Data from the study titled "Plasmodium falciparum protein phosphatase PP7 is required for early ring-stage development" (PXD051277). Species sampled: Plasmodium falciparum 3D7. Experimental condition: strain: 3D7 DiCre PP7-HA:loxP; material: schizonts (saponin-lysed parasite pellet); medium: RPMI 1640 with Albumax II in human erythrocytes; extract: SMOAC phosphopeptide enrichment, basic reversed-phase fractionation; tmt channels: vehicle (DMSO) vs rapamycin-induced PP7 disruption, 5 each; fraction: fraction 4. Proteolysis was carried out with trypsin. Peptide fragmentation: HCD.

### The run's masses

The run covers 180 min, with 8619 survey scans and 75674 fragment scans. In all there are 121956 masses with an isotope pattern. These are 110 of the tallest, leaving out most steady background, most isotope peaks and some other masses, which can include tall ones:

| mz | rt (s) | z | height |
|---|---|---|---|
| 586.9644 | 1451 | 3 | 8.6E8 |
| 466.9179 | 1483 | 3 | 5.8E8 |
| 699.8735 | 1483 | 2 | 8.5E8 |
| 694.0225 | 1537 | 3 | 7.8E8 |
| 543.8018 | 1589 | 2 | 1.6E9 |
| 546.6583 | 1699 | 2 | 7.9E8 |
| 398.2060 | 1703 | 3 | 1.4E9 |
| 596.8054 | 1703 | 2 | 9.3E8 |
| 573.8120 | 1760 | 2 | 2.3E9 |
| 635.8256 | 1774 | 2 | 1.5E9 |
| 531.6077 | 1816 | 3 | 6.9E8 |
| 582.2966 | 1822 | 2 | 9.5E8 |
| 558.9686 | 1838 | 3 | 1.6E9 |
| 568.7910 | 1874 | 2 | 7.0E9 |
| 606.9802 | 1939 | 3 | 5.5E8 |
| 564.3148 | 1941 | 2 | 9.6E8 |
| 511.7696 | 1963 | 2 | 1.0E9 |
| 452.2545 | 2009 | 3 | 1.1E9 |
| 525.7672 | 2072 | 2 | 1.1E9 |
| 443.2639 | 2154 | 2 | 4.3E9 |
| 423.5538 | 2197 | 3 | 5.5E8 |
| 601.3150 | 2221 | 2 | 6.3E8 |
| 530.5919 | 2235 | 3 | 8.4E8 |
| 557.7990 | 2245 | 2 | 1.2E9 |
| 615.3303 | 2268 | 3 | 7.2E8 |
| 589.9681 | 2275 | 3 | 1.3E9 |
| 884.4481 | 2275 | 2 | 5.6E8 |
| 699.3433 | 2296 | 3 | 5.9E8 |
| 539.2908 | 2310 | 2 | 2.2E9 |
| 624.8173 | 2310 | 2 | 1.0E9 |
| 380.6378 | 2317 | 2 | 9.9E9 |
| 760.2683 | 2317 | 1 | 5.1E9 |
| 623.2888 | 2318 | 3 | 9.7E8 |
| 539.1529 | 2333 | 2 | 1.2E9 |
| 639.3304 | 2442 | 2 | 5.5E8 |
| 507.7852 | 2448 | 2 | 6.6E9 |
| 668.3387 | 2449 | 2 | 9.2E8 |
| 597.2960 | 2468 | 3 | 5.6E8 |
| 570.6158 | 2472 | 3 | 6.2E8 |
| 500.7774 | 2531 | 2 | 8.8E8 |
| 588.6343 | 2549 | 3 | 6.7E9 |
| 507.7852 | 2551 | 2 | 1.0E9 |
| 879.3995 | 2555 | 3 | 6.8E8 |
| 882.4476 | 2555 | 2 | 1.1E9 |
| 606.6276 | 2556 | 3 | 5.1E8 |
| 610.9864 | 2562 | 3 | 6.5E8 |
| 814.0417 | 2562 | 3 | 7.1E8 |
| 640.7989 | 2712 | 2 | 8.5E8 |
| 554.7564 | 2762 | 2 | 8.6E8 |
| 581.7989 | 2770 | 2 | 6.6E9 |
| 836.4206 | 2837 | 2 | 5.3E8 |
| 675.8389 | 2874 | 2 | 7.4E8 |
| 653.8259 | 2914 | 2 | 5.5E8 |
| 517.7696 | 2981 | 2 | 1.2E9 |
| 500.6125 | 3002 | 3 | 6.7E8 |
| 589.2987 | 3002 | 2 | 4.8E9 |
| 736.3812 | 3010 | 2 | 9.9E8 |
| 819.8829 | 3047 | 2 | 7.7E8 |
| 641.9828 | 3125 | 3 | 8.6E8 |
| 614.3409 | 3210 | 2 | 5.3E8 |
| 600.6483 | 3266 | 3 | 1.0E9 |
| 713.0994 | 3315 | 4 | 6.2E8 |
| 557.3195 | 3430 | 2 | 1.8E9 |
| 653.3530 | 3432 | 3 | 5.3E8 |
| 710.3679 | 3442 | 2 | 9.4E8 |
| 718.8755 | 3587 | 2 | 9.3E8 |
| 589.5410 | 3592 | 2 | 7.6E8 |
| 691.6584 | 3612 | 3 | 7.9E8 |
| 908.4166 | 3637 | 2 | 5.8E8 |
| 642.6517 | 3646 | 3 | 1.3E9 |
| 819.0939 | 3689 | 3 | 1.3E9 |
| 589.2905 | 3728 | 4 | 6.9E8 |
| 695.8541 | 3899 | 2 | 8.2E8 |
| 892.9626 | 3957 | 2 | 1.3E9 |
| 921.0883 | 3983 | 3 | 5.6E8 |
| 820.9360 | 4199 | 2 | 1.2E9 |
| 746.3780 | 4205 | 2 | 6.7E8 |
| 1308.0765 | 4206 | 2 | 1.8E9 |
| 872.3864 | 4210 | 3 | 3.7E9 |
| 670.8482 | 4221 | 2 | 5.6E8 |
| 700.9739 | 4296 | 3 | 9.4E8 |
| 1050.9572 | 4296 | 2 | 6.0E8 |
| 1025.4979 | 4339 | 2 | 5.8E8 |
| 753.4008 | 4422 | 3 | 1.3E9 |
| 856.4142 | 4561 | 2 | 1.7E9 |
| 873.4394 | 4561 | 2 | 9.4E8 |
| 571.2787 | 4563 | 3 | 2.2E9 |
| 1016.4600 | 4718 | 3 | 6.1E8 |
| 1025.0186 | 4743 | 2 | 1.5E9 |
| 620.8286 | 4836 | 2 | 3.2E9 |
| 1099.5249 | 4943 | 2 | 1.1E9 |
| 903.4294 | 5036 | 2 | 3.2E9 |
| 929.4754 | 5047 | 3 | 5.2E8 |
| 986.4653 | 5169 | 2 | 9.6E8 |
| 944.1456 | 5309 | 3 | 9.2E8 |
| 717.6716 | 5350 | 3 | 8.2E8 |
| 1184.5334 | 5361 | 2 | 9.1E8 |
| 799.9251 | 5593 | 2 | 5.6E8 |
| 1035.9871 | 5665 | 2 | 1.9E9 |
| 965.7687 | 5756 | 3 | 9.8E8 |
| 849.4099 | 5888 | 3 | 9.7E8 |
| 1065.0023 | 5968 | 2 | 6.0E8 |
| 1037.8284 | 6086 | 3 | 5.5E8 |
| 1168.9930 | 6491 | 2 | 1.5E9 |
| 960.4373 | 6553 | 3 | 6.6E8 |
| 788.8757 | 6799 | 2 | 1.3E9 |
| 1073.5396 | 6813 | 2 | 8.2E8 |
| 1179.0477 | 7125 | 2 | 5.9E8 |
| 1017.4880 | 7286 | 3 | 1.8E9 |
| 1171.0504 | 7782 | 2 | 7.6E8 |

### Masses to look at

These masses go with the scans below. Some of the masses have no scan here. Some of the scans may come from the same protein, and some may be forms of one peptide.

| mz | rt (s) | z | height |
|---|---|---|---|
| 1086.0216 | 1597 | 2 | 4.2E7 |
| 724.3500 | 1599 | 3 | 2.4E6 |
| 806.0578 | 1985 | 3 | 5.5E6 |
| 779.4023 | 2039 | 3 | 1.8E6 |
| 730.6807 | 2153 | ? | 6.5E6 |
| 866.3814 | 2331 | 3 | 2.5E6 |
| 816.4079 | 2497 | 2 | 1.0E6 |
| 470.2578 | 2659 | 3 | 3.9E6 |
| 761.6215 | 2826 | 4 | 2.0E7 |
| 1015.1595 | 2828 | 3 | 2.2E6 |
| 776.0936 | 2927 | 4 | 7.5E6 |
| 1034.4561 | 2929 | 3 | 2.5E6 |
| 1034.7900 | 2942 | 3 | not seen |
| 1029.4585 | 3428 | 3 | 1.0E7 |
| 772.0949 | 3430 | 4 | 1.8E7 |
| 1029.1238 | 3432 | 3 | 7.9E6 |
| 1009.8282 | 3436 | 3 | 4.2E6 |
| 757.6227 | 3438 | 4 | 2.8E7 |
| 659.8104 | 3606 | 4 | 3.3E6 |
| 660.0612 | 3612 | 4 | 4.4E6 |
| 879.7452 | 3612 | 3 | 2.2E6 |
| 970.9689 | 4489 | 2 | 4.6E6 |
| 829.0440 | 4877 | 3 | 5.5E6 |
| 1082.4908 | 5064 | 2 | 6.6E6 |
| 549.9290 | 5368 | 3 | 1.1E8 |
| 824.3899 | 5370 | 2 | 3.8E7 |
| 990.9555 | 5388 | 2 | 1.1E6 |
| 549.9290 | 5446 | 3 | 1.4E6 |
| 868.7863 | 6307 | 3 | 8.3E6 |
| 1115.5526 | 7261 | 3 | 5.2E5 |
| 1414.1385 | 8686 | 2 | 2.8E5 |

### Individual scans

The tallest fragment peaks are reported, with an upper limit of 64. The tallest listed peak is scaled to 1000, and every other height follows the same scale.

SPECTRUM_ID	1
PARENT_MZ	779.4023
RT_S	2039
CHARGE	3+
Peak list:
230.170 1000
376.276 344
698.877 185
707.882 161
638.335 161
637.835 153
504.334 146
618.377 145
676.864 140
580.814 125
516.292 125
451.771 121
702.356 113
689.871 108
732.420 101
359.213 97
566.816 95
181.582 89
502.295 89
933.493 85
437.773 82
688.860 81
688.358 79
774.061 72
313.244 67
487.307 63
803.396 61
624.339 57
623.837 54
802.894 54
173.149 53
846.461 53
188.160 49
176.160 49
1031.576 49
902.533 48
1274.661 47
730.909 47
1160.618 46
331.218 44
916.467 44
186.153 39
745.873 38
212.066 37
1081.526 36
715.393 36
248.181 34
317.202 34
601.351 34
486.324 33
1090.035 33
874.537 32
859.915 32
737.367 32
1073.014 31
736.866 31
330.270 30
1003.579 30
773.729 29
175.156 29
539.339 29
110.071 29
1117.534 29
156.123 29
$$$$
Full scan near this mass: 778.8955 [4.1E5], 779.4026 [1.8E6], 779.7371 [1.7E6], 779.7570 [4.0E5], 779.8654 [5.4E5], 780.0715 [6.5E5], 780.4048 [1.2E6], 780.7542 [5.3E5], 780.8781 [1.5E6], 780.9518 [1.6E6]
Candidates, best first:
  (tmt)-EK(tmt)GEEENESNNNQK(tmt) (prob. 0.99)
Protein: Protein transport protein SEC16, putative (PF3D7_1119900, Q8IIG8)
Ions assigned:
- y_1, 376.276
- y_2, 504.334
- y_3, 618.377
- y_4, 732.420
- y_5, 846.461
- y_6, 933.493
- b_1, 359.213
- b_4, 902.533
- b_4^2, 451.771
- b_5, 1031.576
- b_5^2, 516.292
- b_6, 1160.618
- b_6^2, 580.814
- b_7, 1274.661
- b_7^2, 637.835
- b_8^2, 702.356
- b_9^2, 745.873
- b_10^2, 802.894
- b_11^2, 859.915
- y_2-H2O, 486.324
- y_2-NH3, 487.307
- y_3-NH3, 601.351
- y_4-NH3, 715.393
- y_6-NH3, 916.467
- b_9-H2O^2, 736.866
- a_1, 331.218
- a_4, 874.537
- a_5, 1003.579
- precursor-NH3^3, 773.729
- whole tag, 230.170
- b_7^2+i, 638.335
- b_9-H2O^2+i, 737.367
- precursor-NH3^3+i, 774.061
- b_10^2+i, 803.396

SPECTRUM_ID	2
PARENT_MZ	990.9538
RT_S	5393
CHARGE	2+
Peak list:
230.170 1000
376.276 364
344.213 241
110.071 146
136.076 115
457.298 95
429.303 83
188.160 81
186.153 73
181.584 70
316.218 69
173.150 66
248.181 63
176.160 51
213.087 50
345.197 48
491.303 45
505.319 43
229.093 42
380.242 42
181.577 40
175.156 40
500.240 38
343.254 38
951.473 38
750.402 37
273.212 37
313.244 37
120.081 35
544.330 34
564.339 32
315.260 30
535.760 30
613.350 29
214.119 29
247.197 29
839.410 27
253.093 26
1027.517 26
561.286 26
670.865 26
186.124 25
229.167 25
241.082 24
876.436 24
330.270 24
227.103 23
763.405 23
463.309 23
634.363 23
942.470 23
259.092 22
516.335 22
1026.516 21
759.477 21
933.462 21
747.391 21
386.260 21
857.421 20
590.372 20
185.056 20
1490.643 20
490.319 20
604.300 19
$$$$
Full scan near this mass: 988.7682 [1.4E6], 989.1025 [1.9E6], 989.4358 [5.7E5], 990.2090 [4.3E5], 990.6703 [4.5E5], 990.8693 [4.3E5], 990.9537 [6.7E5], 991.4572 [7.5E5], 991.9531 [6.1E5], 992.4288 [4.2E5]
Candidates, best first:
  (tmt)-NLSS(ph)EDFEC(cam)VDK(tmt) (prob. 0.98)
Protein: Hydrolase, putative (PF3D7_1237400, Q8I549)
Ions assigned:
- y_1, 376.276
- y_2, 491.303
- y_3, 590.372
- y_4, 750.402
- y_6, 1026.516
- b_1, 344.213
- b_2, 457.298
- b_3, 544.330
- b_4-H3PO4, 613.350
- b_6-H3PO4, 857.421
- a_1, 316.218
- a_2, 429.303
- a_3, 516.335
- Imm-F, 120.081
- whole tag, 230.170
- y_6+i, 1027.517

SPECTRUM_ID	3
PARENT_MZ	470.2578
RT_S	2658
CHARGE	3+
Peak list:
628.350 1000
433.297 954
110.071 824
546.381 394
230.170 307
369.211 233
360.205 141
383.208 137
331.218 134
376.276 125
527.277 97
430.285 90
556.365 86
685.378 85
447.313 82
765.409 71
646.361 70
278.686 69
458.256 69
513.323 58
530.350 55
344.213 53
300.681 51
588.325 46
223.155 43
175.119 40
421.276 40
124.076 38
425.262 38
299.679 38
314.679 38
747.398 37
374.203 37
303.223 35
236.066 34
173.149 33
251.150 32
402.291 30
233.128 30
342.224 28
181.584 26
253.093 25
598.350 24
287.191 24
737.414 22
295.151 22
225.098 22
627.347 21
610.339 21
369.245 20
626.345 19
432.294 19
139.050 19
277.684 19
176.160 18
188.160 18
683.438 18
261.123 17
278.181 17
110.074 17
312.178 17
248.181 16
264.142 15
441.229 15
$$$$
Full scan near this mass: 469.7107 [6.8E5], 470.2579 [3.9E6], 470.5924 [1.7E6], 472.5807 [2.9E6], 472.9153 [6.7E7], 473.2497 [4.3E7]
Candidates, best first:
  (tmt)-TVT(ph)DHLGK(tmt) (prob. 0.99)
Protein: Protein transport protein SEC16, putative (PF3D7_1119900, Q8IIG8)
Ions assigned:
- y_1, 376.276
- y_2, 433.297
- y_3, 546.381
- y_4, 683.438
- y_4^2, 342.224
- b_1, 331.218
- b_2, 430.285
- b_3-H3PO4, 513.323
- b_4-H3PO4, 628.350
- b_5-H3PO4, 765.409
- b_5-H3PO4^2, 383.208
- a_1, 303.223
- a_2, 402.291
- int HL-CO, 223.155
- int DH-CO, 225.098
- int HL, 251.150
- int DH, 253.093
- Imm-H, 110.071
- whole tag, 230.170

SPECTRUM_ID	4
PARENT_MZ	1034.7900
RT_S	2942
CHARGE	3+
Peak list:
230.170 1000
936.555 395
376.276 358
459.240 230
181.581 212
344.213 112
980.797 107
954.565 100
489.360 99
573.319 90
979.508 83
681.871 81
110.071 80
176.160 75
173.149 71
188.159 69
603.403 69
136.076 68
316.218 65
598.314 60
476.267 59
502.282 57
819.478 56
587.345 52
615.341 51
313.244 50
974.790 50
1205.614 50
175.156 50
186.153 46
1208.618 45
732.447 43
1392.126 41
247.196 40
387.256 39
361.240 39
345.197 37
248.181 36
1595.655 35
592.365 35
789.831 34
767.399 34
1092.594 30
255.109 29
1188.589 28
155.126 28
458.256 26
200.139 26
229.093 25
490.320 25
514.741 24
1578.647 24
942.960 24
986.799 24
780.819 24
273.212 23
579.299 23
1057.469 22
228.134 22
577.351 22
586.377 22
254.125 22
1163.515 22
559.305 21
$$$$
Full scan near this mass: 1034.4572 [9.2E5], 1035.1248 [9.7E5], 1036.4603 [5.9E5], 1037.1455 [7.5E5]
Candidates, best first:
  (tmt)-NDRM(ox)S(ph)C(cam)EYNEDRNIC(cam)SENLK(tmt) selected as M+1 (prob. 0.65)
  (tmt)-NDRM(ox)SC(cam)EY(ph)NEDRNIC(cam)SENLK(tmt) selected as M+1 (prob. 0.30)
The fragments leave the site open.
Protein: Protein transport protein SEC16, putative (PF3D7_1119900, Q8IIG8)
Ions assigned (first sequence):
- y_1, 376.276
- y_2, 489.360
- y_3, 603.403
- y_4, 732.447
- y_5, 819.478
- y_6, 979.508
- y_7, 1092.594
- y_9^2, 681.871
- b_1, 344.213
- b_2, 459.240
- b_3, 615.341
- y_3-NH3, 586.377
- b_3-NH3, 598.314
- a_1, 316.218
- a_3, 587.345
- Imm-Y, 136.076
- whole tag, 230.170

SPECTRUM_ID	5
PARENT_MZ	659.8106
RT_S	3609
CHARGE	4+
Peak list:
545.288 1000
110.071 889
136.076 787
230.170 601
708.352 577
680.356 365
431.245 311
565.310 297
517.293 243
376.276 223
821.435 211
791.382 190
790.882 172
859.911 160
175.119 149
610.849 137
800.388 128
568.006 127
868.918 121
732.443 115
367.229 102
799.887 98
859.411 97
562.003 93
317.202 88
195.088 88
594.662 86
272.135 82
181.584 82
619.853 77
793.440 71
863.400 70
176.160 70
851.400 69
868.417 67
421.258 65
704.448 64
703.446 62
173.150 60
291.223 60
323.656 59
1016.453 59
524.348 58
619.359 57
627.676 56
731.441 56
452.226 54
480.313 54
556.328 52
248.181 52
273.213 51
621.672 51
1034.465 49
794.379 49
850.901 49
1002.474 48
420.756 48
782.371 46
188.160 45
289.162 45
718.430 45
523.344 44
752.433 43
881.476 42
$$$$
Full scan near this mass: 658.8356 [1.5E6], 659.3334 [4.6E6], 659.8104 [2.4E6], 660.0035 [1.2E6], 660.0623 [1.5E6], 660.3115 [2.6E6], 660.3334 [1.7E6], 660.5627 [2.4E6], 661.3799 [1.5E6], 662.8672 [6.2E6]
Candidates, best first:
  (tmt)-SNNYIHGNNYIRS(ph)NDLYNR (prob. 0.99)
Protein: Protein transport protein SEC16, putative (PF3D7_1119900, Q8IIG8)
Ions assigned:
- y_1, 175.119
- y_2, 289.162
- y_3, 452.226
- y_4, 565.310
- y_6, 794.379
- b_1, 317.202
- b_2, 431.245
- b_3, 545.288
- b_4, 708.352
- b_5, 821.435
- y_2-NH3, 272.135
- y_7-H3PO4, 863.400
- y_13-H3PO4^2, 790.882
- y_14-H3PO4^2, 859.411
- a_3, 517.293
- a_4, 680.356
- a_5, 793.440
- int HG, 195.088
- Imm-H, 110.071
- Imm-Y, 136.076
- whole tag, 230.170
- y_13-H3PO4^2+i, 791.382
- y_14-H3PO4^2+i, 859.911

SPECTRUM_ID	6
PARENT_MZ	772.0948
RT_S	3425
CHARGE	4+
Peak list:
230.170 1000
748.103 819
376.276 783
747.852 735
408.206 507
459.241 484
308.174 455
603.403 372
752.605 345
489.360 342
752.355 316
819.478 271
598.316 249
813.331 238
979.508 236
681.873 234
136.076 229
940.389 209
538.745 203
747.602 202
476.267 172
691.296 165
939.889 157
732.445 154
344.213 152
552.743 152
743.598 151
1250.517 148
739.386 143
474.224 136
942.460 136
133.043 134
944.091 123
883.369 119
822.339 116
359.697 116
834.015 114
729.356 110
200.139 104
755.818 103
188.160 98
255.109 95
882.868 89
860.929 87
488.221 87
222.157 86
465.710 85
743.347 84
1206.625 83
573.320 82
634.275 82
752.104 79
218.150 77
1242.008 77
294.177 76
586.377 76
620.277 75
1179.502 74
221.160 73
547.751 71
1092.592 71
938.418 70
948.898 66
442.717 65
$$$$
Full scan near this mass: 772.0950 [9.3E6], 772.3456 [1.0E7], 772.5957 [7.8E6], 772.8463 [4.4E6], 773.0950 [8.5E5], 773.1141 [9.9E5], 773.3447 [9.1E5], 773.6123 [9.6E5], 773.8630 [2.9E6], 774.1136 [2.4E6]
Candidates, best first:
  (tmt)-NDRMS(ph)C(cam)EYNEDRNIC(cam)SENLK(tmt) (prob. 0.99)
Protein: Protein transport protein SEC16, putative (PF3D7_1119900, Q8IIG8)
Ions assigned:
- y_1, 376.276
- y_2, 489.360
- y_3, 603.403
- y_4, 732.445
- y_5, 819.478
- y_6, 979.508
- y_7, 1092.592
- y_9^2, 681.873
- y_10^2, 739.386
- y_12^2, 860.929
- y_13^2, 942.460
- b_1, 344.213
- b_2, 459.241
- b_3^2, 308.174
- y_3-NH3, 586.377
- b_3-NH3, 598.316
- b_4-NH3, 729.356
- b_5-H3PO4^2, 408.206
- b_6-H3PO4^2, 488.221
- b_7-H3PO4^2, 552.743
- b_8-H3PO4^2, 634.275
- b_9-H3PO4^2, 691.296
- b_10-H3PO4^2, 755.818
- b_11-H3PO4^2, 813.331
- precursor-H3PO4^4, 747.602
- Imm-C(cam), 133.043
- Imm-Y, 136.076
- whole tag, 230.170

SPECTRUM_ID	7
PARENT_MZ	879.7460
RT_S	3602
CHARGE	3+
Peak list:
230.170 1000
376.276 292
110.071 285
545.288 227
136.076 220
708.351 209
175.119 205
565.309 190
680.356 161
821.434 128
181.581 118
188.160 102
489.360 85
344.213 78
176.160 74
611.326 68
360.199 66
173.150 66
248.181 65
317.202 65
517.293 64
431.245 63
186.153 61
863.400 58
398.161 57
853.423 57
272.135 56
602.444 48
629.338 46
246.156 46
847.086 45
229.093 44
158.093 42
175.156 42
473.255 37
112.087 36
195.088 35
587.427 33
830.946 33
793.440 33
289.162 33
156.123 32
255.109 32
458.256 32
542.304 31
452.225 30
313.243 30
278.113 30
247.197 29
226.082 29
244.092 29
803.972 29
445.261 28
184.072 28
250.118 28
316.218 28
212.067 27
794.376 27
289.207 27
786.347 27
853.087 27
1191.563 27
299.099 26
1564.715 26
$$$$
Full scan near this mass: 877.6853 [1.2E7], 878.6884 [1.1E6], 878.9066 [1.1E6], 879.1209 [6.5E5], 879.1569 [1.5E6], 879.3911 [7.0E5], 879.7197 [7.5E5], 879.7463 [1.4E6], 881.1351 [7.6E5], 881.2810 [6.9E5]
Candidates, best first:
  (tmt)-SNNYIHGNNYIRS(ph)NDLYNR selected as M+1 (prob. 0.90)
  (tmt)-SNNYIHGNNY(ph)IRSNDLYNR selected as M+1 (prob. 0.05)
The fragments leave the site open.
Protein: Protein transport protein SEC16, putative (PF3D7_1119900, Q8IIG8)
Ions assigned (first sequence):
- y_1, 175.119
- y_2, 289.162
- y_3, 452.225
- y_4, 565.309
- y_6, 794.376
- b_1, 317.202
- b_2, 431.245
- b_3, 545.288
- b_4, 708.351
- b_5, 821.434
- y_1-NH3, 158.093
- y_2-NH3, 272.135
- y_7-H3PO4, 863.400
- a_1, 289.207
- a_3, 517.293
- a_4, 680.356
- a_5, 793.440
- Imm-H, 110.071
- Imm-R-NH3, 112.087
- Imm-Y, 136.076
- whole tag, 230.170

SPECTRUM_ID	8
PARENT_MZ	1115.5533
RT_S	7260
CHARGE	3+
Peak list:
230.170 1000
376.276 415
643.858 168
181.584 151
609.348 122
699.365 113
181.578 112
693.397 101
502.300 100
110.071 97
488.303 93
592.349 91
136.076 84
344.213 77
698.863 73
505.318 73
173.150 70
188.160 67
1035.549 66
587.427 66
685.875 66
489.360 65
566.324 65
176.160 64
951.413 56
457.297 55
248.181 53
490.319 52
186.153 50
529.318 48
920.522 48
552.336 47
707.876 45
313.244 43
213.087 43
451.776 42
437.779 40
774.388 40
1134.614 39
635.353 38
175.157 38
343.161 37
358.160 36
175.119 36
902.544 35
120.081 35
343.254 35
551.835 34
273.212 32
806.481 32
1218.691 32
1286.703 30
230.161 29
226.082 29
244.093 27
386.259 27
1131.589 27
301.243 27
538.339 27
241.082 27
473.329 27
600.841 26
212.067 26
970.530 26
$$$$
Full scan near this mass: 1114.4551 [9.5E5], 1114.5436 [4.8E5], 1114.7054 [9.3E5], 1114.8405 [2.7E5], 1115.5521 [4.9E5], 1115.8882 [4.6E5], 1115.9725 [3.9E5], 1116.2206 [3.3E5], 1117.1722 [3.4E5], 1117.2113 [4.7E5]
Candidates, best first:
  (tmt)-K(tmt)NDISSLFDDNTYDM(ox)EISYNEK(tmt) (prob. 0.40)
Protein: Protein transport protein SEC16, putative (PF3D7_1119900, Q8IIG8), if the peptide is right
Ions assigned:
- y_1, 376.276
- y_2, 505.318
- b_1, 587.427
- b_6^2, 552.336
- Imm-F, 120.081
- Imm-Y, 136.076
- whole tag, 230.170

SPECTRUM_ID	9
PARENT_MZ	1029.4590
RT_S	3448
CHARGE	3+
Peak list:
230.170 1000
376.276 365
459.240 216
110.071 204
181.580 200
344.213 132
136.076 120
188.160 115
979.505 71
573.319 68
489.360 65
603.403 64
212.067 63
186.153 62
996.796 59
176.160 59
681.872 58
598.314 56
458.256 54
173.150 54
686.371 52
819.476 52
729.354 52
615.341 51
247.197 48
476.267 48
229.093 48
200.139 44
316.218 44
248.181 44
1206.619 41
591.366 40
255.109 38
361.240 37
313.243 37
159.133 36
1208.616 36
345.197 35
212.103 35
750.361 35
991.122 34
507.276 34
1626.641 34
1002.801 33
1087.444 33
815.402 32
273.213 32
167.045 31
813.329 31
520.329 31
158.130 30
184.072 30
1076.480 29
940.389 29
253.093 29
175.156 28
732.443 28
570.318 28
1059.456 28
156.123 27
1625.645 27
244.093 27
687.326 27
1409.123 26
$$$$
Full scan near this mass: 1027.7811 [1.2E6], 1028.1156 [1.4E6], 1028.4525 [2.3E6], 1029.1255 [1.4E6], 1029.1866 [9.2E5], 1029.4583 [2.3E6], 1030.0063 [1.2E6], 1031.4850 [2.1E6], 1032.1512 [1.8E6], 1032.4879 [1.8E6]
Candidates, best first:
  (tmt)-NDRMS(ph)C(cam)EYNEDRNIC(cam)SENLK(tmt) selected as M+1 (prob. 0.98)
Protein: Protein transport protein SEC16, putative (PF3D7_1119900, Q8IIG8)
Ions assigned:
- y_1, 376.276
- y_2, 489.360
- y_3, 603.403
- y_4, 732.443
- y_5, 819.476
- y_6, 979.505
- y_9^2, 681.872
- b_1, 344.213
- b_2, 459.240
- b_3, 615.341
- b_3-NH3, 598.314
- b_4-NH3, 729.354
- b_5-H3PO4, 815.402
- b_11-H3PO4, 1625.645
- b_11-H3PO4^2, 813.329
- a_1, 316.218
- Imm-Y, 136.076
- whole tag, 230.170
- b_11-H3PO4+i, 1626.641

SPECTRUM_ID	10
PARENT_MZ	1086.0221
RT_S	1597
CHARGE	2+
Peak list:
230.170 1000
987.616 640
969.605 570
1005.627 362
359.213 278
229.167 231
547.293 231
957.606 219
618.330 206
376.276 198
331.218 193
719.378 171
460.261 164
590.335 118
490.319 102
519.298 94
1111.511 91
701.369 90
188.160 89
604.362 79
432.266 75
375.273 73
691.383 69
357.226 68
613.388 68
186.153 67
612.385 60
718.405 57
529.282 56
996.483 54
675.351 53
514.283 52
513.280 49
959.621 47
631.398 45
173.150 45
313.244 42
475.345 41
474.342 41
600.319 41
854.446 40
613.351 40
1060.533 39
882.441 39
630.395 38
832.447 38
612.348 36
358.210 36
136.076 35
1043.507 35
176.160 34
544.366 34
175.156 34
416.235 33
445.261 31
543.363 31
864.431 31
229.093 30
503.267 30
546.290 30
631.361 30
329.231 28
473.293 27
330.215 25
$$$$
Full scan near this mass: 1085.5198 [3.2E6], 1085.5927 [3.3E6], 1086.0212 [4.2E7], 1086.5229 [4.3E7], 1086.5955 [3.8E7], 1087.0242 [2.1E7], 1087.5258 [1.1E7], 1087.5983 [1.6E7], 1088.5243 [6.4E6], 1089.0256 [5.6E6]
Candidates, best first:
  (tmt)-ETSATYNDNNNNNNK(tmt) (prob. 0.99)
Protein: Intimal thickness related receptor IRP domain-containing protein (PF3D7_1472300, Q8IKB5)
Ions assigned:
- y_1, 376.276
- y_2, 490.319
- y_3, 604.362
- y_4, 718.405
- y_5, 832.447
- y_7, 1060.533
- b_1, 359.213
- b_2, 460.261
- b_3, 547.293
- b_4, 618.330
- b_5, 719.378
- b_6, 882.441
- b_7, 996.483
- b_8, 1111.511
- y_2-NH3, 473.293
- y_7-NH3, 1043.507
- b_3-H2O, 529.282
- b_4-H2O, 600.319
- b_5-H2O, 701.369
- b_6-H2O, 864.431
- a_1, 331.218
- a_2, 432.266
- a_3, 519.298
- a_4, 590.335
- a_5, 691.383
- a_6, 854.446
- Imm-Y, 136.076
- whole tag, 230.170

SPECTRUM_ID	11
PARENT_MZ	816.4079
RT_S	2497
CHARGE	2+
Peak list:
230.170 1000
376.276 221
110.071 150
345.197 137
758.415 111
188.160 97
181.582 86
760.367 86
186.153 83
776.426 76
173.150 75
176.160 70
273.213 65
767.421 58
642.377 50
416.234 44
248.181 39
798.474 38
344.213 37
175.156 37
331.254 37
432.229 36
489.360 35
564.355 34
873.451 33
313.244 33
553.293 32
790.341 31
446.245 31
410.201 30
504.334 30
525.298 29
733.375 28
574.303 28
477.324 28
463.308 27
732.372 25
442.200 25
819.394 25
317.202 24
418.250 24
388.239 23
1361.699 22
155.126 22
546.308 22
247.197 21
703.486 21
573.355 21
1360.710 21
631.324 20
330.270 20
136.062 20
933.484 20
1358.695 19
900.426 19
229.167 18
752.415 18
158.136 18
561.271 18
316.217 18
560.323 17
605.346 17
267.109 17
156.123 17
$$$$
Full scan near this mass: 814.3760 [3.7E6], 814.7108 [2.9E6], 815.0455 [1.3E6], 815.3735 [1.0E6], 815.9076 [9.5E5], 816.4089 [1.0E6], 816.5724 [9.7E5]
Candidates, best first:
  (tmt)-DTQGELSS(ph)QK(tmt) selected as M+1 (prob. 0.65)
  (tmt)-DTQGELS(ph)SQK(tmt) selected as M+1 (prob. 0.30)
The fragments leave the site open.
Protein: Protein transport protein SEC16, putative (PF3D7_1119900, Q8IIG8)
Ions assigned (first sequence):
- y_1, 376.276
- y_2, 504.334
- b_1, 345.197
- b_2, 446.245
- b_3, 574.303
- b_4, 631.324
- b_5, 760.367
- b_6, 873.451
- y_3-H3PO4, 573.355
- a_1, 317.202
- a_2, 418.250
- a_3, 546.308
- a_5, 732.372
- whole tag, 230.170
- a_5+i, 733.375

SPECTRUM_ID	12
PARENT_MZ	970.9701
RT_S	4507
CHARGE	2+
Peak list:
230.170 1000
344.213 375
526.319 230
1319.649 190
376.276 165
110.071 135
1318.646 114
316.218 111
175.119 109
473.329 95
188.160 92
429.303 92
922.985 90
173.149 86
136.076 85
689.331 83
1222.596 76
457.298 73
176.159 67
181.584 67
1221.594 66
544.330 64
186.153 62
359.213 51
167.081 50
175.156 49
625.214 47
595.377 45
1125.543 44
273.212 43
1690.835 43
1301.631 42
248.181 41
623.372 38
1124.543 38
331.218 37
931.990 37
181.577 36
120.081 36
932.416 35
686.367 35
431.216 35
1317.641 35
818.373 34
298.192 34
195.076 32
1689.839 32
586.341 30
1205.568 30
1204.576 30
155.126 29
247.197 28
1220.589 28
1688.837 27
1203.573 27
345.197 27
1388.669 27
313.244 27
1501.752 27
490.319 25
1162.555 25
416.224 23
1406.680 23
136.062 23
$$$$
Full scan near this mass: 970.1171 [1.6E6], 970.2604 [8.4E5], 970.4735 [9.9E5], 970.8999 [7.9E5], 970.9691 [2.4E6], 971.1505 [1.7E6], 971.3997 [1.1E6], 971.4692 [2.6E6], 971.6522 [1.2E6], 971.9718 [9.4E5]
Candidates, best first:
  (tmt)-NIS(ph)PPPTGINYSSER (prob. 0.90)
Protein: Protein transport protein SEC16, putative (PF3D7_1119900, Q8IIG8)
Ions assigned:
- y_1, 175.119
- y_11, 1220.589
- y_12, 1317.641
- b_1, 344.213
- b_2, 457.298
- y_11-NH3, 1203.573
- b_3-H3PO4, 526.319
- b_4-H3PO4, 623.372
- a_1, 316.218
- a_2, 429.303
- Imm-Y, 136.076
- whole tag, 230.170
- y_11-NH3+i, 1204.576

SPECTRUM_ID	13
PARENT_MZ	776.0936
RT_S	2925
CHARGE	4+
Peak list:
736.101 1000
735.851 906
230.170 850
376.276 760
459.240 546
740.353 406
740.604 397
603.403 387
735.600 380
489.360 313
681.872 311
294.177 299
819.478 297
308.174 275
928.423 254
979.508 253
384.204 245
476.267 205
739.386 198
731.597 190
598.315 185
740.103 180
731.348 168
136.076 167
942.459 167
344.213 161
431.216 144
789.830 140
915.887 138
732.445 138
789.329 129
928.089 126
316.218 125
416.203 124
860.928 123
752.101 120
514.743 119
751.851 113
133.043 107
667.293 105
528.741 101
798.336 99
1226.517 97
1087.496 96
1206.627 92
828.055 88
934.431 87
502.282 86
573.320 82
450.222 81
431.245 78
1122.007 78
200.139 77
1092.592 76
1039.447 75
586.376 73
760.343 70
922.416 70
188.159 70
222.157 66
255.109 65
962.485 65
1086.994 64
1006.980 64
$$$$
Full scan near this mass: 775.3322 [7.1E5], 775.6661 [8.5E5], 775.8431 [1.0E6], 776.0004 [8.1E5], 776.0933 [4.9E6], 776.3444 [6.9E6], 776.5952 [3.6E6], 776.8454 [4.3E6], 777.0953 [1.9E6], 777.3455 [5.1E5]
Relative to scan 6, this peptide measures about 16.00 Da heavier. Shared peaks include scan 6's y_4, y_5, y_6, y_7, y_9^2, y_10^2, y_12^2 and y_13^2.
Candidates, best first:
  (tmt)-NDRM(ox)S(ph)C(cam)EYNEDRNIC(cam)SENLK(tmt) (prob. 0.99)
Protein: Protein transport protein SEC16, putative (PF3D7_1119900, Q8IIG8)
Ions assigned:
- y_1, 376.276
- y_2, 489.360
- y_3, 603.403
- y_4, 732.445
- y_5, 819.478
- y_6, 979.508
- y_7, 1092.592
- y_8, 1206.627
- y_9^2, 681.872
- y_10^2, 739.386
- y_12^2, 860.928
- y_13^2, 942.459
- y_14^2, 1006.980
- y_15^2, 1086.994
- b_1, 344.213
- b_2, 459.240
- b_3^2, 308.174
- y_3-NH3, 586.376
- y_6-NH3, 962.485
- b_3-NH3, 598.315
- b_5-H3PO4^2, 416.203
- a_1, 316.218
- a_2, 431.245
- Imm-C(cam), 133.043
- Imm-Y, 136.076
- whole tag, 230.170
- y_15^2+i, 1087.496

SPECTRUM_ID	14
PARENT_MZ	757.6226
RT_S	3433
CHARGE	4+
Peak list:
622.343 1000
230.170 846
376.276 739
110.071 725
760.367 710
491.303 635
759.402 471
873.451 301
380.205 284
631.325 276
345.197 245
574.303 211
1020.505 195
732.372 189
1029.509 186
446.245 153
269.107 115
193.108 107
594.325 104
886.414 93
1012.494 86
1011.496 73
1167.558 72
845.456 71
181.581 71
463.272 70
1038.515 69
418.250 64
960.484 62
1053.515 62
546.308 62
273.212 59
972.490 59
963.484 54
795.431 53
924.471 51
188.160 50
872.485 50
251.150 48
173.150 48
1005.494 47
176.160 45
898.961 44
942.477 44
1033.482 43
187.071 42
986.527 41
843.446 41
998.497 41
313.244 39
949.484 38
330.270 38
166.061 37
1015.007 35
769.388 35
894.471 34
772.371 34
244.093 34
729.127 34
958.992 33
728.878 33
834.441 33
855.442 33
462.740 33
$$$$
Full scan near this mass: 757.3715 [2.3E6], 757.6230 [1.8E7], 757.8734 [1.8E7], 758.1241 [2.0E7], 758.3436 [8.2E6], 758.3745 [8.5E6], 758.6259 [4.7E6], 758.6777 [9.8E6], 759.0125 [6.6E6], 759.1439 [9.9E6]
Candidates, best first:
  (tmt)-DTQGELSS(ph)QK(tmt)GNEENIHMDK(tmt) (prob. 0.85)
  (tmt)-DTQGELS(ph)SQK(tmt)GNEENIHMDK(tmt) (prob. 0.10)
The fragments leave the site open.
Protein: Protein transport protein SEC16, putative (PF3D7_1119900, Q8IIG8)
Ions assigned (first sequence):
- y_1, 376.276
- y_2, 491.303
- y_3, 622.343
- y_4, 759.402
- y_4^2, 380.205
- y_5, 872.485
- y_6, 986.527
- b_1, 345.197
- b_2, 446.245
- b_3, 574.303
- b_4, 631.325
- b_5, 760.367
- b_6, 873.451
- b_7, 960.484
- b_6-H2O, 855.442
- b_7-H2O, 942.477
- b_8-H3PO4, 1029.509
- b_12-H3PO4^2, 843.446
- b_14-H3PO4^2, 972.490
- a_2, 418.250
- a_3, 546.308
- a_5, 732.372
- a_6, 845.456
- int GE, 187.071
- int NE, 244.093
- int IH, 251.150
- int HM, 269.107
- Imm-H, 110.071
- whole tag, 230.170

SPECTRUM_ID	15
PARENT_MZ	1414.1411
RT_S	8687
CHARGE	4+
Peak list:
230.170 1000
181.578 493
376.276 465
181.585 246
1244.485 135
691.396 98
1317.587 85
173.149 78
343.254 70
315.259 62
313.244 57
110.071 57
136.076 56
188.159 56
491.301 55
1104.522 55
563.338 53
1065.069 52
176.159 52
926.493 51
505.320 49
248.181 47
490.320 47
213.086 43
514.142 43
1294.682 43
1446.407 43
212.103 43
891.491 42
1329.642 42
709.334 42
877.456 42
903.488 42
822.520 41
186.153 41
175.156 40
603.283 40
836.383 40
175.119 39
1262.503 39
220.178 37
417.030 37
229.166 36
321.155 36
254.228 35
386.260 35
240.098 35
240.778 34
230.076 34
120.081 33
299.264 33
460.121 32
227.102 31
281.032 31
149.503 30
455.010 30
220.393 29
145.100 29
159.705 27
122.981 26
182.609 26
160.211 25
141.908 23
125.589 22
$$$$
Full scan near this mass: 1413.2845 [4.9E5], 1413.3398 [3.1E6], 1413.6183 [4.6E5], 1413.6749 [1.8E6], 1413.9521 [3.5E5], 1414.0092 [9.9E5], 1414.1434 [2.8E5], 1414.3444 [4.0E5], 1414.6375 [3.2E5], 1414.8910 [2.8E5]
Candidates, best first: not identified

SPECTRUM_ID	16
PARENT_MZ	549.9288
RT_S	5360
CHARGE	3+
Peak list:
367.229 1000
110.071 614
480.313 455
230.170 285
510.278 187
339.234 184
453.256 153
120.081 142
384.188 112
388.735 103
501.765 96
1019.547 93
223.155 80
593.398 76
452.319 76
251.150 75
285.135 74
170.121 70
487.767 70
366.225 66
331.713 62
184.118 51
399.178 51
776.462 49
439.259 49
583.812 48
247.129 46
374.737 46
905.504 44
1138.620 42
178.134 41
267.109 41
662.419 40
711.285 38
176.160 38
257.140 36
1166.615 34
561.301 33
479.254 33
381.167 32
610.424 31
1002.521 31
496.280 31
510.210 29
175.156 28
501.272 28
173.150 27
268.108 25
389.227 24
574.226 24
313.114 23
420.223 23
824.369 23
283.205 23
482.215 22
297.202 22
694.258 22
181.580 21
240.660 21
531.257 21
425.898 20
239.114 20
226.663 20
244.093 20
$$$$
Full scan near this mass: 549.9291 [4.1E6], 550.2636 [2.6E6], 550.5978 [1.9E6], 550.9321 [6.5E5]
Candidates, best first:
  (tmt)-HILS(ph)NENFHID (prob. 0.99)
Protein: Intimal thickness related receptor IRP domain-containing protein (PF3D7_1472300, Q8IKB5)
Ions assigned:
- y_2, 247.129
- y_3, 384.188
- y_4, 531.257
- b_1, 367.229
- b_1^2, 184.118
- b_2, 480.313
- b_2^2, 240.660
- b_3, 593.398
- b_3^2, 297.202
- b_4-H3PO4, 662.419
- b_4-H3PO4^2, 331.713
- b_5-H3PO4, 776.462
- b_5-H3PO4^2, 388.735
- b_6-H3PO4, 905.504
- b_6-H3PO4^2, 453.256
- b_7-H3PO4, 1019.547
- b_7-H3PO4^2, 510.278
- b_8-H3PO4, 1166.615
- b_8-H3PO4^2, 583.812
- a_1, 339.234
- a_2, 452.319
- int HI-CO, 223.155
- int NE, 244.093
- int HI, 251.150
- int FH-CO, 257.140
- int FH, 285.135
- int NFH, 399.178
- Imm-H, 110.071
- Imm-F, 120.081
- whole tag, 230.170

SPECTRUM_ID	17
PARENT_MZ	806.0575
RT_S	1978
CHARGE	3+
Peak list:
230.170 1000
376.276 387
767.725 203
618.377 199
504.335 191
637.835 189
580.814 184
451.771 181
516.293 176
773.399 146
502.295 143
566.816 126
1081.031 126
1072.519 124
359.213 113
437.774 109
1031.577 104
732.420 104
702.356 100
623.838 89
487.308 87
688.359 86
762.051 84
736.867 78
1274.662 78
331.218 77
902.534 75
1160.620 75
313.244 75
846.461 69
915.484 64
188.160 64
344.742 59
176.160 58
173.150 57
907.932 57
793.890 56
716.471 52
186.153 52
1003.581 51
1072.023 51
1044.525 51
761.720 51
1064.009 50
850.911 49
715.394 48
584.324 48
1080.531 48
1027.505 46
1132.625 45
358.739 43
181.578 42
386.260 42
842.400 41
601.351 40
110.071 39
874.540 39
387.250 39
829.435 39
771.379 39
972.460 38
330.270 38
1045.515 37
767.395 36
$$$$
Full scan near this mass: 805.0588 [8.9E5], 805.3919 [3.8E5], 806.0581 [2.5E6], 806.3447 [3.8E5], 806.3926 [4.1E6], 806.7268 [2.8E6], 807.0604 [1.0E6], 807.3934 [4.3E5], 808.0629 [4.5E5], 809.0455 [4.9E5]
Compared with scan 1, the neutral mass is about 79.97 Da heavier. Shared peaks include that scan's b_7, b_7^2, b_8^2, y_1, y_2, y_3, y_4 and y_5.
Candidates, best first:
  (tmt)-EK(tmt)GEEENES(ph)NNNQK(tmt) (prob. 0.99)
Protein: Protein transport protein SEC16, putative (PF3D7_1119900, Q8IIG8)
Ions assigned:
- y_1, 376.276
- y_2, 504.335
- y_3, 618.377
- y_4, 732.420
- y_5, 846.461
- b_1, 359.213
- b_2, 716.471
- b_2^2, 358.739
- b_3^2, 387.250
- b_4, 902.534
- b_4^2, 451.771
- b_5, 1031.577
- b_5^2, 516.293
- b_6, 1160.620
- b_6^2, 580.814
- b_7, 1274.662
- b_7^2, 637.835
- b_8^2, 702.356
- y_2-NH3, 487.308
- y_3-NH3, 601.351
- y_4-NH3, 715.394
- y_5-NH3, 829.435
- y_6-H3PO4, 915.484
- y_7-H3PO4, 1044.525
- b_9-H3PO4^2, 736.867
- b_10-H3PO4^2, 793.890
- b_11-H3PO4^2, 850.911
- b_12-H3PO4^2, 907.932
- a_1, 331.218
- a_4, 874.540
- a_5, 1003.581
- a_6, 1132.625
- precursor-H3PO4^3, 773.399
- whole tag, 230.170

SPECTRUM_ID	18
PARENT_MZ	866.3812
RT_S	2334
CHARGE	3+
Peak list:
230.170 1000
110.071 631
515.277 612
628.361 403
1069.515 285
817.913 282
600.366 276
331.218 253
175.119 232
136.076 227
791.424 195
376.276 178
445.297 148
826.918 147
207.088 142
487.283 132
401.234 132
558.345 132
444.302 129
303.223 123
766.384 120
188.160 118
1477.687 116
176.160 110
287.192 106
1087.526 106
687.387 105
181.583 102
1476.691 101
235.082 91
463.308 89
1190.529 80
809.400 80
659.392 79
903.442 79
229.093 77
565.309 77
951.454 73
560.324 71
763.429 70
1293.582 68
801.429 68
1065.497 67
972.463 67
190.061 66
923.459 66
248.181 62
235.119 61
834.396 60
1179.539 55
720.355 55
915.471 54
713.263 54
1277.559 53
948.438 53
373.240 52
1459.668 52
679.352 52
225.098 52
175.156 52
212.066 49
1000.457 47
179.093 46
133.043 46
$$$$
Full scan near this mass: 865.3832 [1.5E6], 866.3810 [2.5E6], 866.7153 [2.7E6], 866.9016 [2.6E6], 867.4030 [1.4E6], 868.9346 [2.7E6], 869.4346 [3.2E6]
Candidates, best first:
  (tmt)-GNNIYC(cam)NNNHPS(ph)HSNNYIR (prob. 0.99)
Protein: Protein transport protein SEC16, putative (PF3D7_1119900, Q8IIG8)
Ions assigned:
- y_1, 175.119
- y_4, 565.309
- y_5, 679.352
- y_6, 766.384
- y_7, 903.442
- b_1, 287.192
- b_2, 401.234
- b_3, 515.277
- b_4, 628.361
- b_5, 791.424
- b_6, 951.454
- b_7, 1065.497
- b_8, 1179.539
- b_9, 1293.582
- y_8-H3PO4, 972.463
- y_9-H3PO4, 1069.515
- a_2, 373.240
- a_3, 487.283
- a_4, 600.366
- a_5, 763.429
- a_6, 923.459
- int HS-H2O, 207.088
- int HS, 225.098
- int NN, 229.093
- int HP, 235.119
- Imm-H, 110.071
- Imm-C(cam), 133.043
- Imm-Y, 136.076
- whole tag, 230.170

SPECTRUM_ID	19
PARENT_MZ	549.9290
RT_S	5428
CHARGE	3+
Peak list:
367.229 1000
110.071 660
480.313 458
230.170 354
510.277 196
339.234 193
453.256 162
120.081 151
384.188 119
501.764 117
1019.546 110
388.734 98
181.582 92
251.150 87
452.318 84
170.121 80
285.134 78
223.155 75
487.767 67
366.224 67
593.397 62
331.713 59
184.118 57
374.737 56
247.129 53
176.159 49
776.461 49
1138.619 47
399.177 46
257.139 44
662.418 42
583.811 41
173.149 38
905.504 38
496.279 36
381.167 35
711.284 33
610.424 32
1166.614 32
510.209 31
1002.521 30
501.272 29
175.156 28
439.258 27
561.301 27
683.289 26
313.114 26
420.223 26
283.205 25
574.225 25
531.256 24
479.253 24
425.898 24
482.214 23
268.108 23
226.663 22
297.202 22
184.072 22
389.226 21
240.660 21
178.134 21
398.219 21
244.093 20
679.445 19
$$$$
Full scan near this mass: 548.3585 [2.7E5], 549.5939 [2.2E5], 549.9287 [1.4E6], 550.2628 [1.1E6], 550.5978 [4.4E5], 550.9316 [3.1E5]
The same precursor as scan 16. The peaks in common include scan 16's b_1^2, b_2, b_2^2, b_3, b_3^2, y_2, y_3 and y_4.
Candidates, best first:
  (tmt)-HILS(ph)NENFHID (prob. 0.99)
Protein: Intimal thickness related receptor IRP domain-containing protein (PF3D7_1472300, Q8IKB5)
Ions assigned:
- y_2, 247.129
- y_3, 384.188
- y_4, 531.256
- b_1, 367.229
- b_1^2, 184.118
- b_2, 480.313
- b_2^2, 240.660
- b_3, 593.397
- b_3^2, 297.202
- b_4-H3PO4, 662.418
- b_4-H3PO4^2, 331.713
- b_5-H3PO4, 776.461
- b_5-H3PO4^2, 388.734
- b_6-H3PO4, 905.504
- b_6-H3PO4^2, 453.256
- b_7-H3PO4, 1019.546
- b_7-H3PO4^2, 510.277
- b_8-H3PO4, 1166.614
- b_8-H3PO4^2, 583.811
- a_1, 339.234
- a_2, 452.318
- int HI-CO, 223.155
- int NE, 244.093
- int HI, 251.150
- int FH-CO, 257.139
- int FH, 285.134
- int FHI, 398.219
- int NFH, 399.177
- Imm-H, 110.071
- Imm-F, 120.081
- whole tag, 230.170

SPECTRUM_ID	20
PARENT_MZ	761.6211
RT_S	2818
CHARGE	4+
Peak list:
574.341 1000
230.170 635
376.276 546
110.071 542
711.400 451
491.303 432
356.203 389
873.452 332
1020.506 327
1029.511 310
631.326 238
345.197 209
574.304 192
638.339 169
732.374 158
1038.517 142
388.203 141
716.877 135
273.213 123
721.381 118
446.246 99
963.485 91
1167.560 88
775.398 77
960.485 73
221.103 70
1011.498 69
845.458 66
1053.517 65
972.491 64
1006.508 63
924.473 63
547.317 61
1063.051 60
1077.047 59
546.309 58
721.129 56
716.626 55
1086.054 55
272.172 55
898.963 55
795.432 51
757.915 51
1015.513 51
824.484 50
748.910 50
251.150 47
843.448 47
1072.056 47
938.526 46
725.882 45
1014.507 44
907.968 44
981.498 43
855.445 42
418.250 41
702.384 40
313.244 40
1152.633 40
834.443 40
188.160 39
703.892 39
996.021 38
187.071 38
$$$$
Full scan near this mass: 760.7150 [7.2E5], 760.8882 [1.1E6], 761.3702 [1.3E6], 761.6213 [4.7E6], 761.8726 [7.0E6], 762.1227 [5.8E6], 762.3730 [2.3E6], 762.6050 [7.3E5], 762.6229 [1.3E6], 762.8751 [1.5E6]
Relative to scan 14, the neutral mass is about 15.99 Da heavier. Shared peaks include that scan's b_1, b_2, b_3, b_4, b_6, b_7, y_1 and y_2. Moved by the same mass, divided by the ion's charge: that scan's y_3 to 638.339, y_4 to 775.398, y_4^2 to 388.203.
Candidates, best first:
  (tmt)-DTQGELSS(ph)QK(tmt)GNEENIHM(ox)DK(tmt) (prob. 0.90)
  (tmt)-DTQGELS(ph)SQK(tmt)GNEENIHM(ox)DK(tmt) (prob. 0.05)
The fragments leave the site open.
Protein: Protein transport protein SEC16, putative (PF3D7_1119900, Q8IIG8)
Ions assigned (first sequence):
- y_1, 376.276
- y_2, 491.303
- y_3, 638.339
- y_4, 775.398
- y_4^2, 388.203
- b_1, 345.197
- b_2, 446.246
- b_3, 574.304
- b_4, 631.326
- b_6, 873.452
- b_7, 960.485
- y_3-CH4SO, 574.341
- y_4-CH4SO, 711.400
- y_4-CH4SO^2, 356.203
- y_5-CH4SO, 824.484
- y_6-CH4SO, 938.526
- b_6-H2O, 855.445
- b_8-H3PO4, 1029.511
- b_10-H3PO4^2, 757.915
- b_12-H3PO4^2, 843.448
- b_13-H3PO4^2, 907.968
- b_14-H3PO4^2, 972.491
- b_16-H3PO4^2, 1086.054
- a_2, 418.250
- a_3, 546.309
- a_6, 845.458
- int GE, 187.071
- int IH, 251.150
- Imm-H, 110.071
- whole tag, 230.170

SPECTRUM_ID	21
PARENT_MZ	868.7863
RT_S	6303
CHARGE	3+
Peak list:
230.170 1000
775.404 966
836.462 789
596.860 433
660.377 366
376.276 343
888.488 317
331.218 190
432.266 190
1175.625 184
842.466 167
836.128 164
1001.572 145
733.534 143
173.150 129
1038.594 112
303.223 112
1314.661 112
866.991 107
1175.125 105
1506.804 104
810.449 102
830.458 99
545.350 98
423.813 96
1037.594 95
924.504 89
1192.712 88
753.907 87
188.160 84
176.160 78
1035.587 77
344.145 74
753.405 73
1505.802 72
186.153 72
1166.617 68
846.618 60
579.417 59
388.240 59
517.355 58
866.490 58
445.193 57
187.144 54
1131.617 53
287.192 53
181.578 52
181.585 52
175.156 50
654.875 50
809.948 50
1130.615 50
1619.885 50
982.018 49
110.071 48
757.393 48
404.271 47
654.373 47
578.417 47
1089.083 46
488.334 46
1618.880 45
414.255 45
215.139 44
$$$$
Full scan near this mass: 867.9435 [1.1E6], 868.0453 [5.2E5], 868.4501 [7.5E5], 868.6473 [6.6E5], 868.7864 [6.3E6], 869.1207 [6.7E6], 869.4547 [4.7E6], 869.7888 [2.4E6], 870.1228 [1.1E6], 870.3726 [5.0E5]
Candidates, best first:
  (tmt)-TTLDDIIES(ph)DGC(cam)EIK(tmt)K(tmt) (prob. 0.99)
Protein: Hydrolase, putative (PF3D7_1237400, Q8I549)
Ions assigned:
- y_1, 376.276
- y_2, 733.534
- y_3, 846.618
- y_3^2, 423.813
- y_4^2, 488.334
- y_6, 1192.712
- y_6^2, 596.860
- y_7^2, 654.373
- b_1, 331.218
- b_2, 432.266
- b_3, 545.350
- b_4, 660.377
- b_5, 775.404
- b_6, 888.488
- b_7, 1001.572
- b_8, 1130.615
- y_9-H3PO4, 1505.802
- y_9-H3PO4^2, 753.405
- y_10-H3PO4, 1618.880
- y_10-H3PO4^2, 809.948
- y_11-H3PO4^2, 866.490
- b_2-H2O, 414.255
- b_5-H2O, 757.393
- b_10-H3PO4, 1314.661
- a_1, 303.223
- a_2, 404.271
- a_3, 517.355
- precursor-H3PO4^3, 836.128
- int TL-CO, 187.144
- int TL, 215.139
- int LDD, 344.145
- int TLDD, 445.193
- whole tag, 230.170
- y_7^2+i, 654.875
- y_9-H3PO4^2+i, 753.907
- y_11-H3PO4^2+i, 866.991
- b_8+i, 1131.617
- y_9-H3PO4+i, 1506.804
- y_10-H3PO4+i, 1619.885

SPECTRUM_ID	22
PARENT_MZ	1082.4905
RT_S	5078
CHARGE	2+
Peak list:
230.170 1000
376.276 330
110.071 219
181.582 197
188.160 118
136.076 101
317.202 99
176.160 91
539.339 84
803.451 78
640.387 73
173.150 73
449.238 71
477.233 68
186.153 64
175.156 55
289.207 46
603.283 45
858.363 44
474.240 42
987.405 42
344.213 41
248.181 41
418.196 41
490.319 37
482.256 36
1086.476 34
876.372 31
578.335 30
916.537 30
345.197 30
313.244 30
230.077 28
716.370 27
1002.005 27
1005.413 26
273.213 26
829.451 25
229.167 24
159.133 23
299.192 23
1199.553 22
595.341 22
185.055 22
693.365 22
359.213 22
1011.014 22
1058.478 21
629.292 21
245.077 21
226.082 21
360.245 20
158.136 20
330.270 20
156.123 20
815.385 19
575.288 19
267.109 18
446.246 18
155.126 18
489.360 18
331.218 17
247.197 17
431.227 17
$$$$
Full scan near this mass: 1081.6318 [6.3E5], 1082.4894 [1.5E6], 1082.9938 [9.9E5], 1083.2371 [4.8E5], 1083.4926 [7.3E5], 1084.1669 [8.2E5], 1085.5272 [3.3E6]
Candidates, best first:
  (tmt)-SC(cam)M(ox)S(ph)NDEVIYTYK(tmt) (prob. 0.99)
Protein: Protein transport protein SEC16, putative (PF3D7_1119900, Q8IIG8)
Ions assigned:
- y_1, 376.276
- y_2, 539.339
- y_3, 640.387
- y_4, 803.451
- y_5, 916.537
- b_1, 317.202
- b_2, 477.233
- a_1, 289.207
- a_2, 449.238
- Imm-Y, 136.076
- whole tag, 230.170

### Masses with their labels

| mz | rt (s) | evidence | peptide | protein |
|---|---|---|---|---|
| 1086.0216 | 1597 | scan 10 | (tmt)-ETSATYNDNNNNNNK(tmt) | Intimal thickness related receptor IRP domain-containing protein (Q8IKB5) |
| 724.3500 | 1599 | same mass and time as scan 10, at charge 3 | (tmt)-ETSATYNDNNNNNNK(tmt) | Intimal thickness related receptor IRP domain-containing protein (Q8IKB5) |
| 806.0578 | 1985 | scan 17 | (tmt)-EK(tmt)GEEENES(ph)NNNQK(tmt) | Protein transport protein SEC16, putative (Q8IIG8) |
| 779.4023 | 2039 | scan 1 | (tmt)-EK(tmt)GEEENESNNNQK(tmt) | Protein transport protein SEC16, putative (Q8IIG8) |
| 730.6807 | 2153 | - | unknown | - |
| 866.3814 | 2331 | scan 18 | (tmt)-GNNIYC(cam)NNNHPS(ph)HSNNYIR | Protein transport protein SEC16, putative (Q8IIG8) |
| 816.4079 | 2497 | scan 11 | (tmt)-DTQGELSS(ph)QK(tmt) selected as M+1 (site uncertain) | Protein transport protein SEC16, putative (Q8IIG8) |
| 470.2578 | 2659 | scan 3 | (tmt)-TVT(ph)DHLGK(tmt) | Protein transport protein SEC16, putative (Q8IIG8) |
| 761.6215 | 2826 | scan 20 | (tmt)-DTQGELSS(ph)QK(tmt)GNEENIHM(ox)DK(tmt) (site uncertain) | Protein transport protein SEC16, putative (Q8IIG8) |
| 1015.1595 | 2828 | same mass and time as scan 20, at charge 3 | (tmt)-DTQGELSS(ph)QK(tmt)GNEENIHM(ox)DK(tmt) (site uncertain) | Protein transport protein SEC16, putative (Q8IIG8) |
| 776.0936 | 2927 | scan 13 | (tmt)-NDRM(ox)S(ph)C(cam)EYNEDRNIC(cam)SENLK(tmt) | Protein transport protein SEC16, putative (Q8IIG8) |
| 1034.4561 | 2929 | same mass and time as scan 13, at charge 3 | (tmt)-NDRM(ox)S(ph)C(cam)EYNEDRNIC(cam)SENLK(tmt) | Protein transport protein SEC16, putative (Q8IIG8) |
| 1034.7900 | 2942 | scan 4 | (tmt)-NDRM(ox)S(ph)C(cam)EYNEDRNIC(cam)SENLK(tmt) selected as M+1 (site uncertain) | Protein transport protein SEC16, putative (Q8IIG8) |
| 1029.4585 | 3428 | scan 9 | (tmt)-NDRMS(ph)C(cam)EYNEDRNIC(cam)SENLK(tmt) selected as M+1 | Protein transport protein SEC16, putative (Q8IIG8) |
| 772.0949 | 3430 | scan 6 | (tmt)-NDRMS(ph)C(cam)EYNEDRNIC(cam)SENLK(tmt) | Protein transport protein SEC16, putative (Q8IIG8) |
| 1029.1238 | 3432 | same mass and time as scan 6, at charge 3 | (tmt)-NDRMS(ph)C(cam)EYNEDRNIC(cam)SENLK(tmt) | Protein transport protein SEC16, putative (Q8IIG8) |
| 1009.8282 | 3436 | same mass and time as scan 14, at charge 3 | (tmt)-DTQGELSS(ph)QK(tmt)GNEENIHMDK(tmt) (site uncertain) | Protein transport protein SEC16, putative (Q8IIG8) |
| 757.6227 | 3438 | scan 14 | (tmt)-DTQGELSS(ph)QK(tmt)GNEENIHMDK(tmt) (site uncertain) | Protein transport protein SEC16, putative (Q8IIG8) |
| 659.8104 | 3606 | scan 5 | (tmt)-SNNYIHGNNYIRS(ph)NDLYNR | Protein transport protein SEC16, putative (Q8IIG8) |
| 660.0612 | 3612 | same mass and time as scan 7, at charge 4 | (tmt)-SNNYIHGNNYIRS(ph)NDLYNR selected as M+1 (site uncertain) | Protein transport protein SEC16, putative (Q8IIG8) |
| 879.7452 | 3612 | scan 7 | (tmt)-SNNYIHGNNYIRS(ph)NDLYNR selected as M+1 (site uncertain) | Protein transport protein SEC16, putative (Q8IIG8) |
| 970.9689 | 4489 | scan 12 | (tmt)-NIS(ph)PPPTGINYSSER | Protein transport protein SEC16, putative (Q8IIG8) |
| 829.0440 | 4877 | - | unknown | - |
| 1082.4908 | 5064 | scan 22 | (tmt)-SC(cam)M(ox)S(ph)NDEVIYTYK(tmt) | Protein transport protein SEC16, putative (Q8IIG8) |
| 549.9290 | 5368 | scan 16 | (tmt)-HILS(ph)NENFHID | Intimal thickness related receptor IRP domain-containing protein (Q8IKB5) |
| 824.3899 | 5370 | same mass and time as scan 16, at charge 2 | (tmt)-HILS(ph)NENFHID | Intimal thickness related receptor IRP domain-containing protein (Q8IKB5) |
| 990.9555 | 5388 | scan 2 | (tmt)-NLSS(ph)EDFEC(cam)VDK(tmt) | Hydrolase, putative (Q8I549) |
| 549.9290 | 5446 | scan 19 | (tmt)-HILS(ph)NENFHID | Intimal thickness related receptor IRP domain-containing protein (Q8IKB5) |
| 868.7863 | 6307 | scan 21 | (tmt)-TTLDDIIES(ph)DGC(cam)EIK(tmt)K(tmt) | Hydrolase, putative (Q8I549) |
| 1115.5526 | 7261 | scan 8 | (tmt)-K(tmt)NDISSLFDDNTYDM(ox)EISYNEK(tmt) (only a guess) | Protein transport protein SEC16, putative (Q8IIG8), if the peptide is right |
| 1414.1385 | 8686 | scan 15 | unknown | - |

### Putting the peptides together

- Scans 1, 3, 4, 5, 6, 7, 9, 11, 12, 13, 14, 17, 18, 20 and 22: 9 peptides of Protein transport protein SEC16, putative (PF3D7_1119900, Q8IIG8). These scans cover residues 52-71, 392-405, 432-451, 1068-1086, 1093-1111, 1231-1243, 1333-1340 and 1716-1730 of its 1749 residues. Scan 8 may belong here too.
- Scans 2 and 21: 2 peptides of Hydrolase, putative (PF3D7_1237400, Q8I549). These scans cover residues 44-55 and 238-253 of its 438 residues.
- Scans 10, 16 and 19: 2 peptides of Intimal thickness related receptor IRP domain-containing protein (PF3D7_1472300, Q8IKB5). These scans cover residues 129-143 and 525-535 of its 535 residues.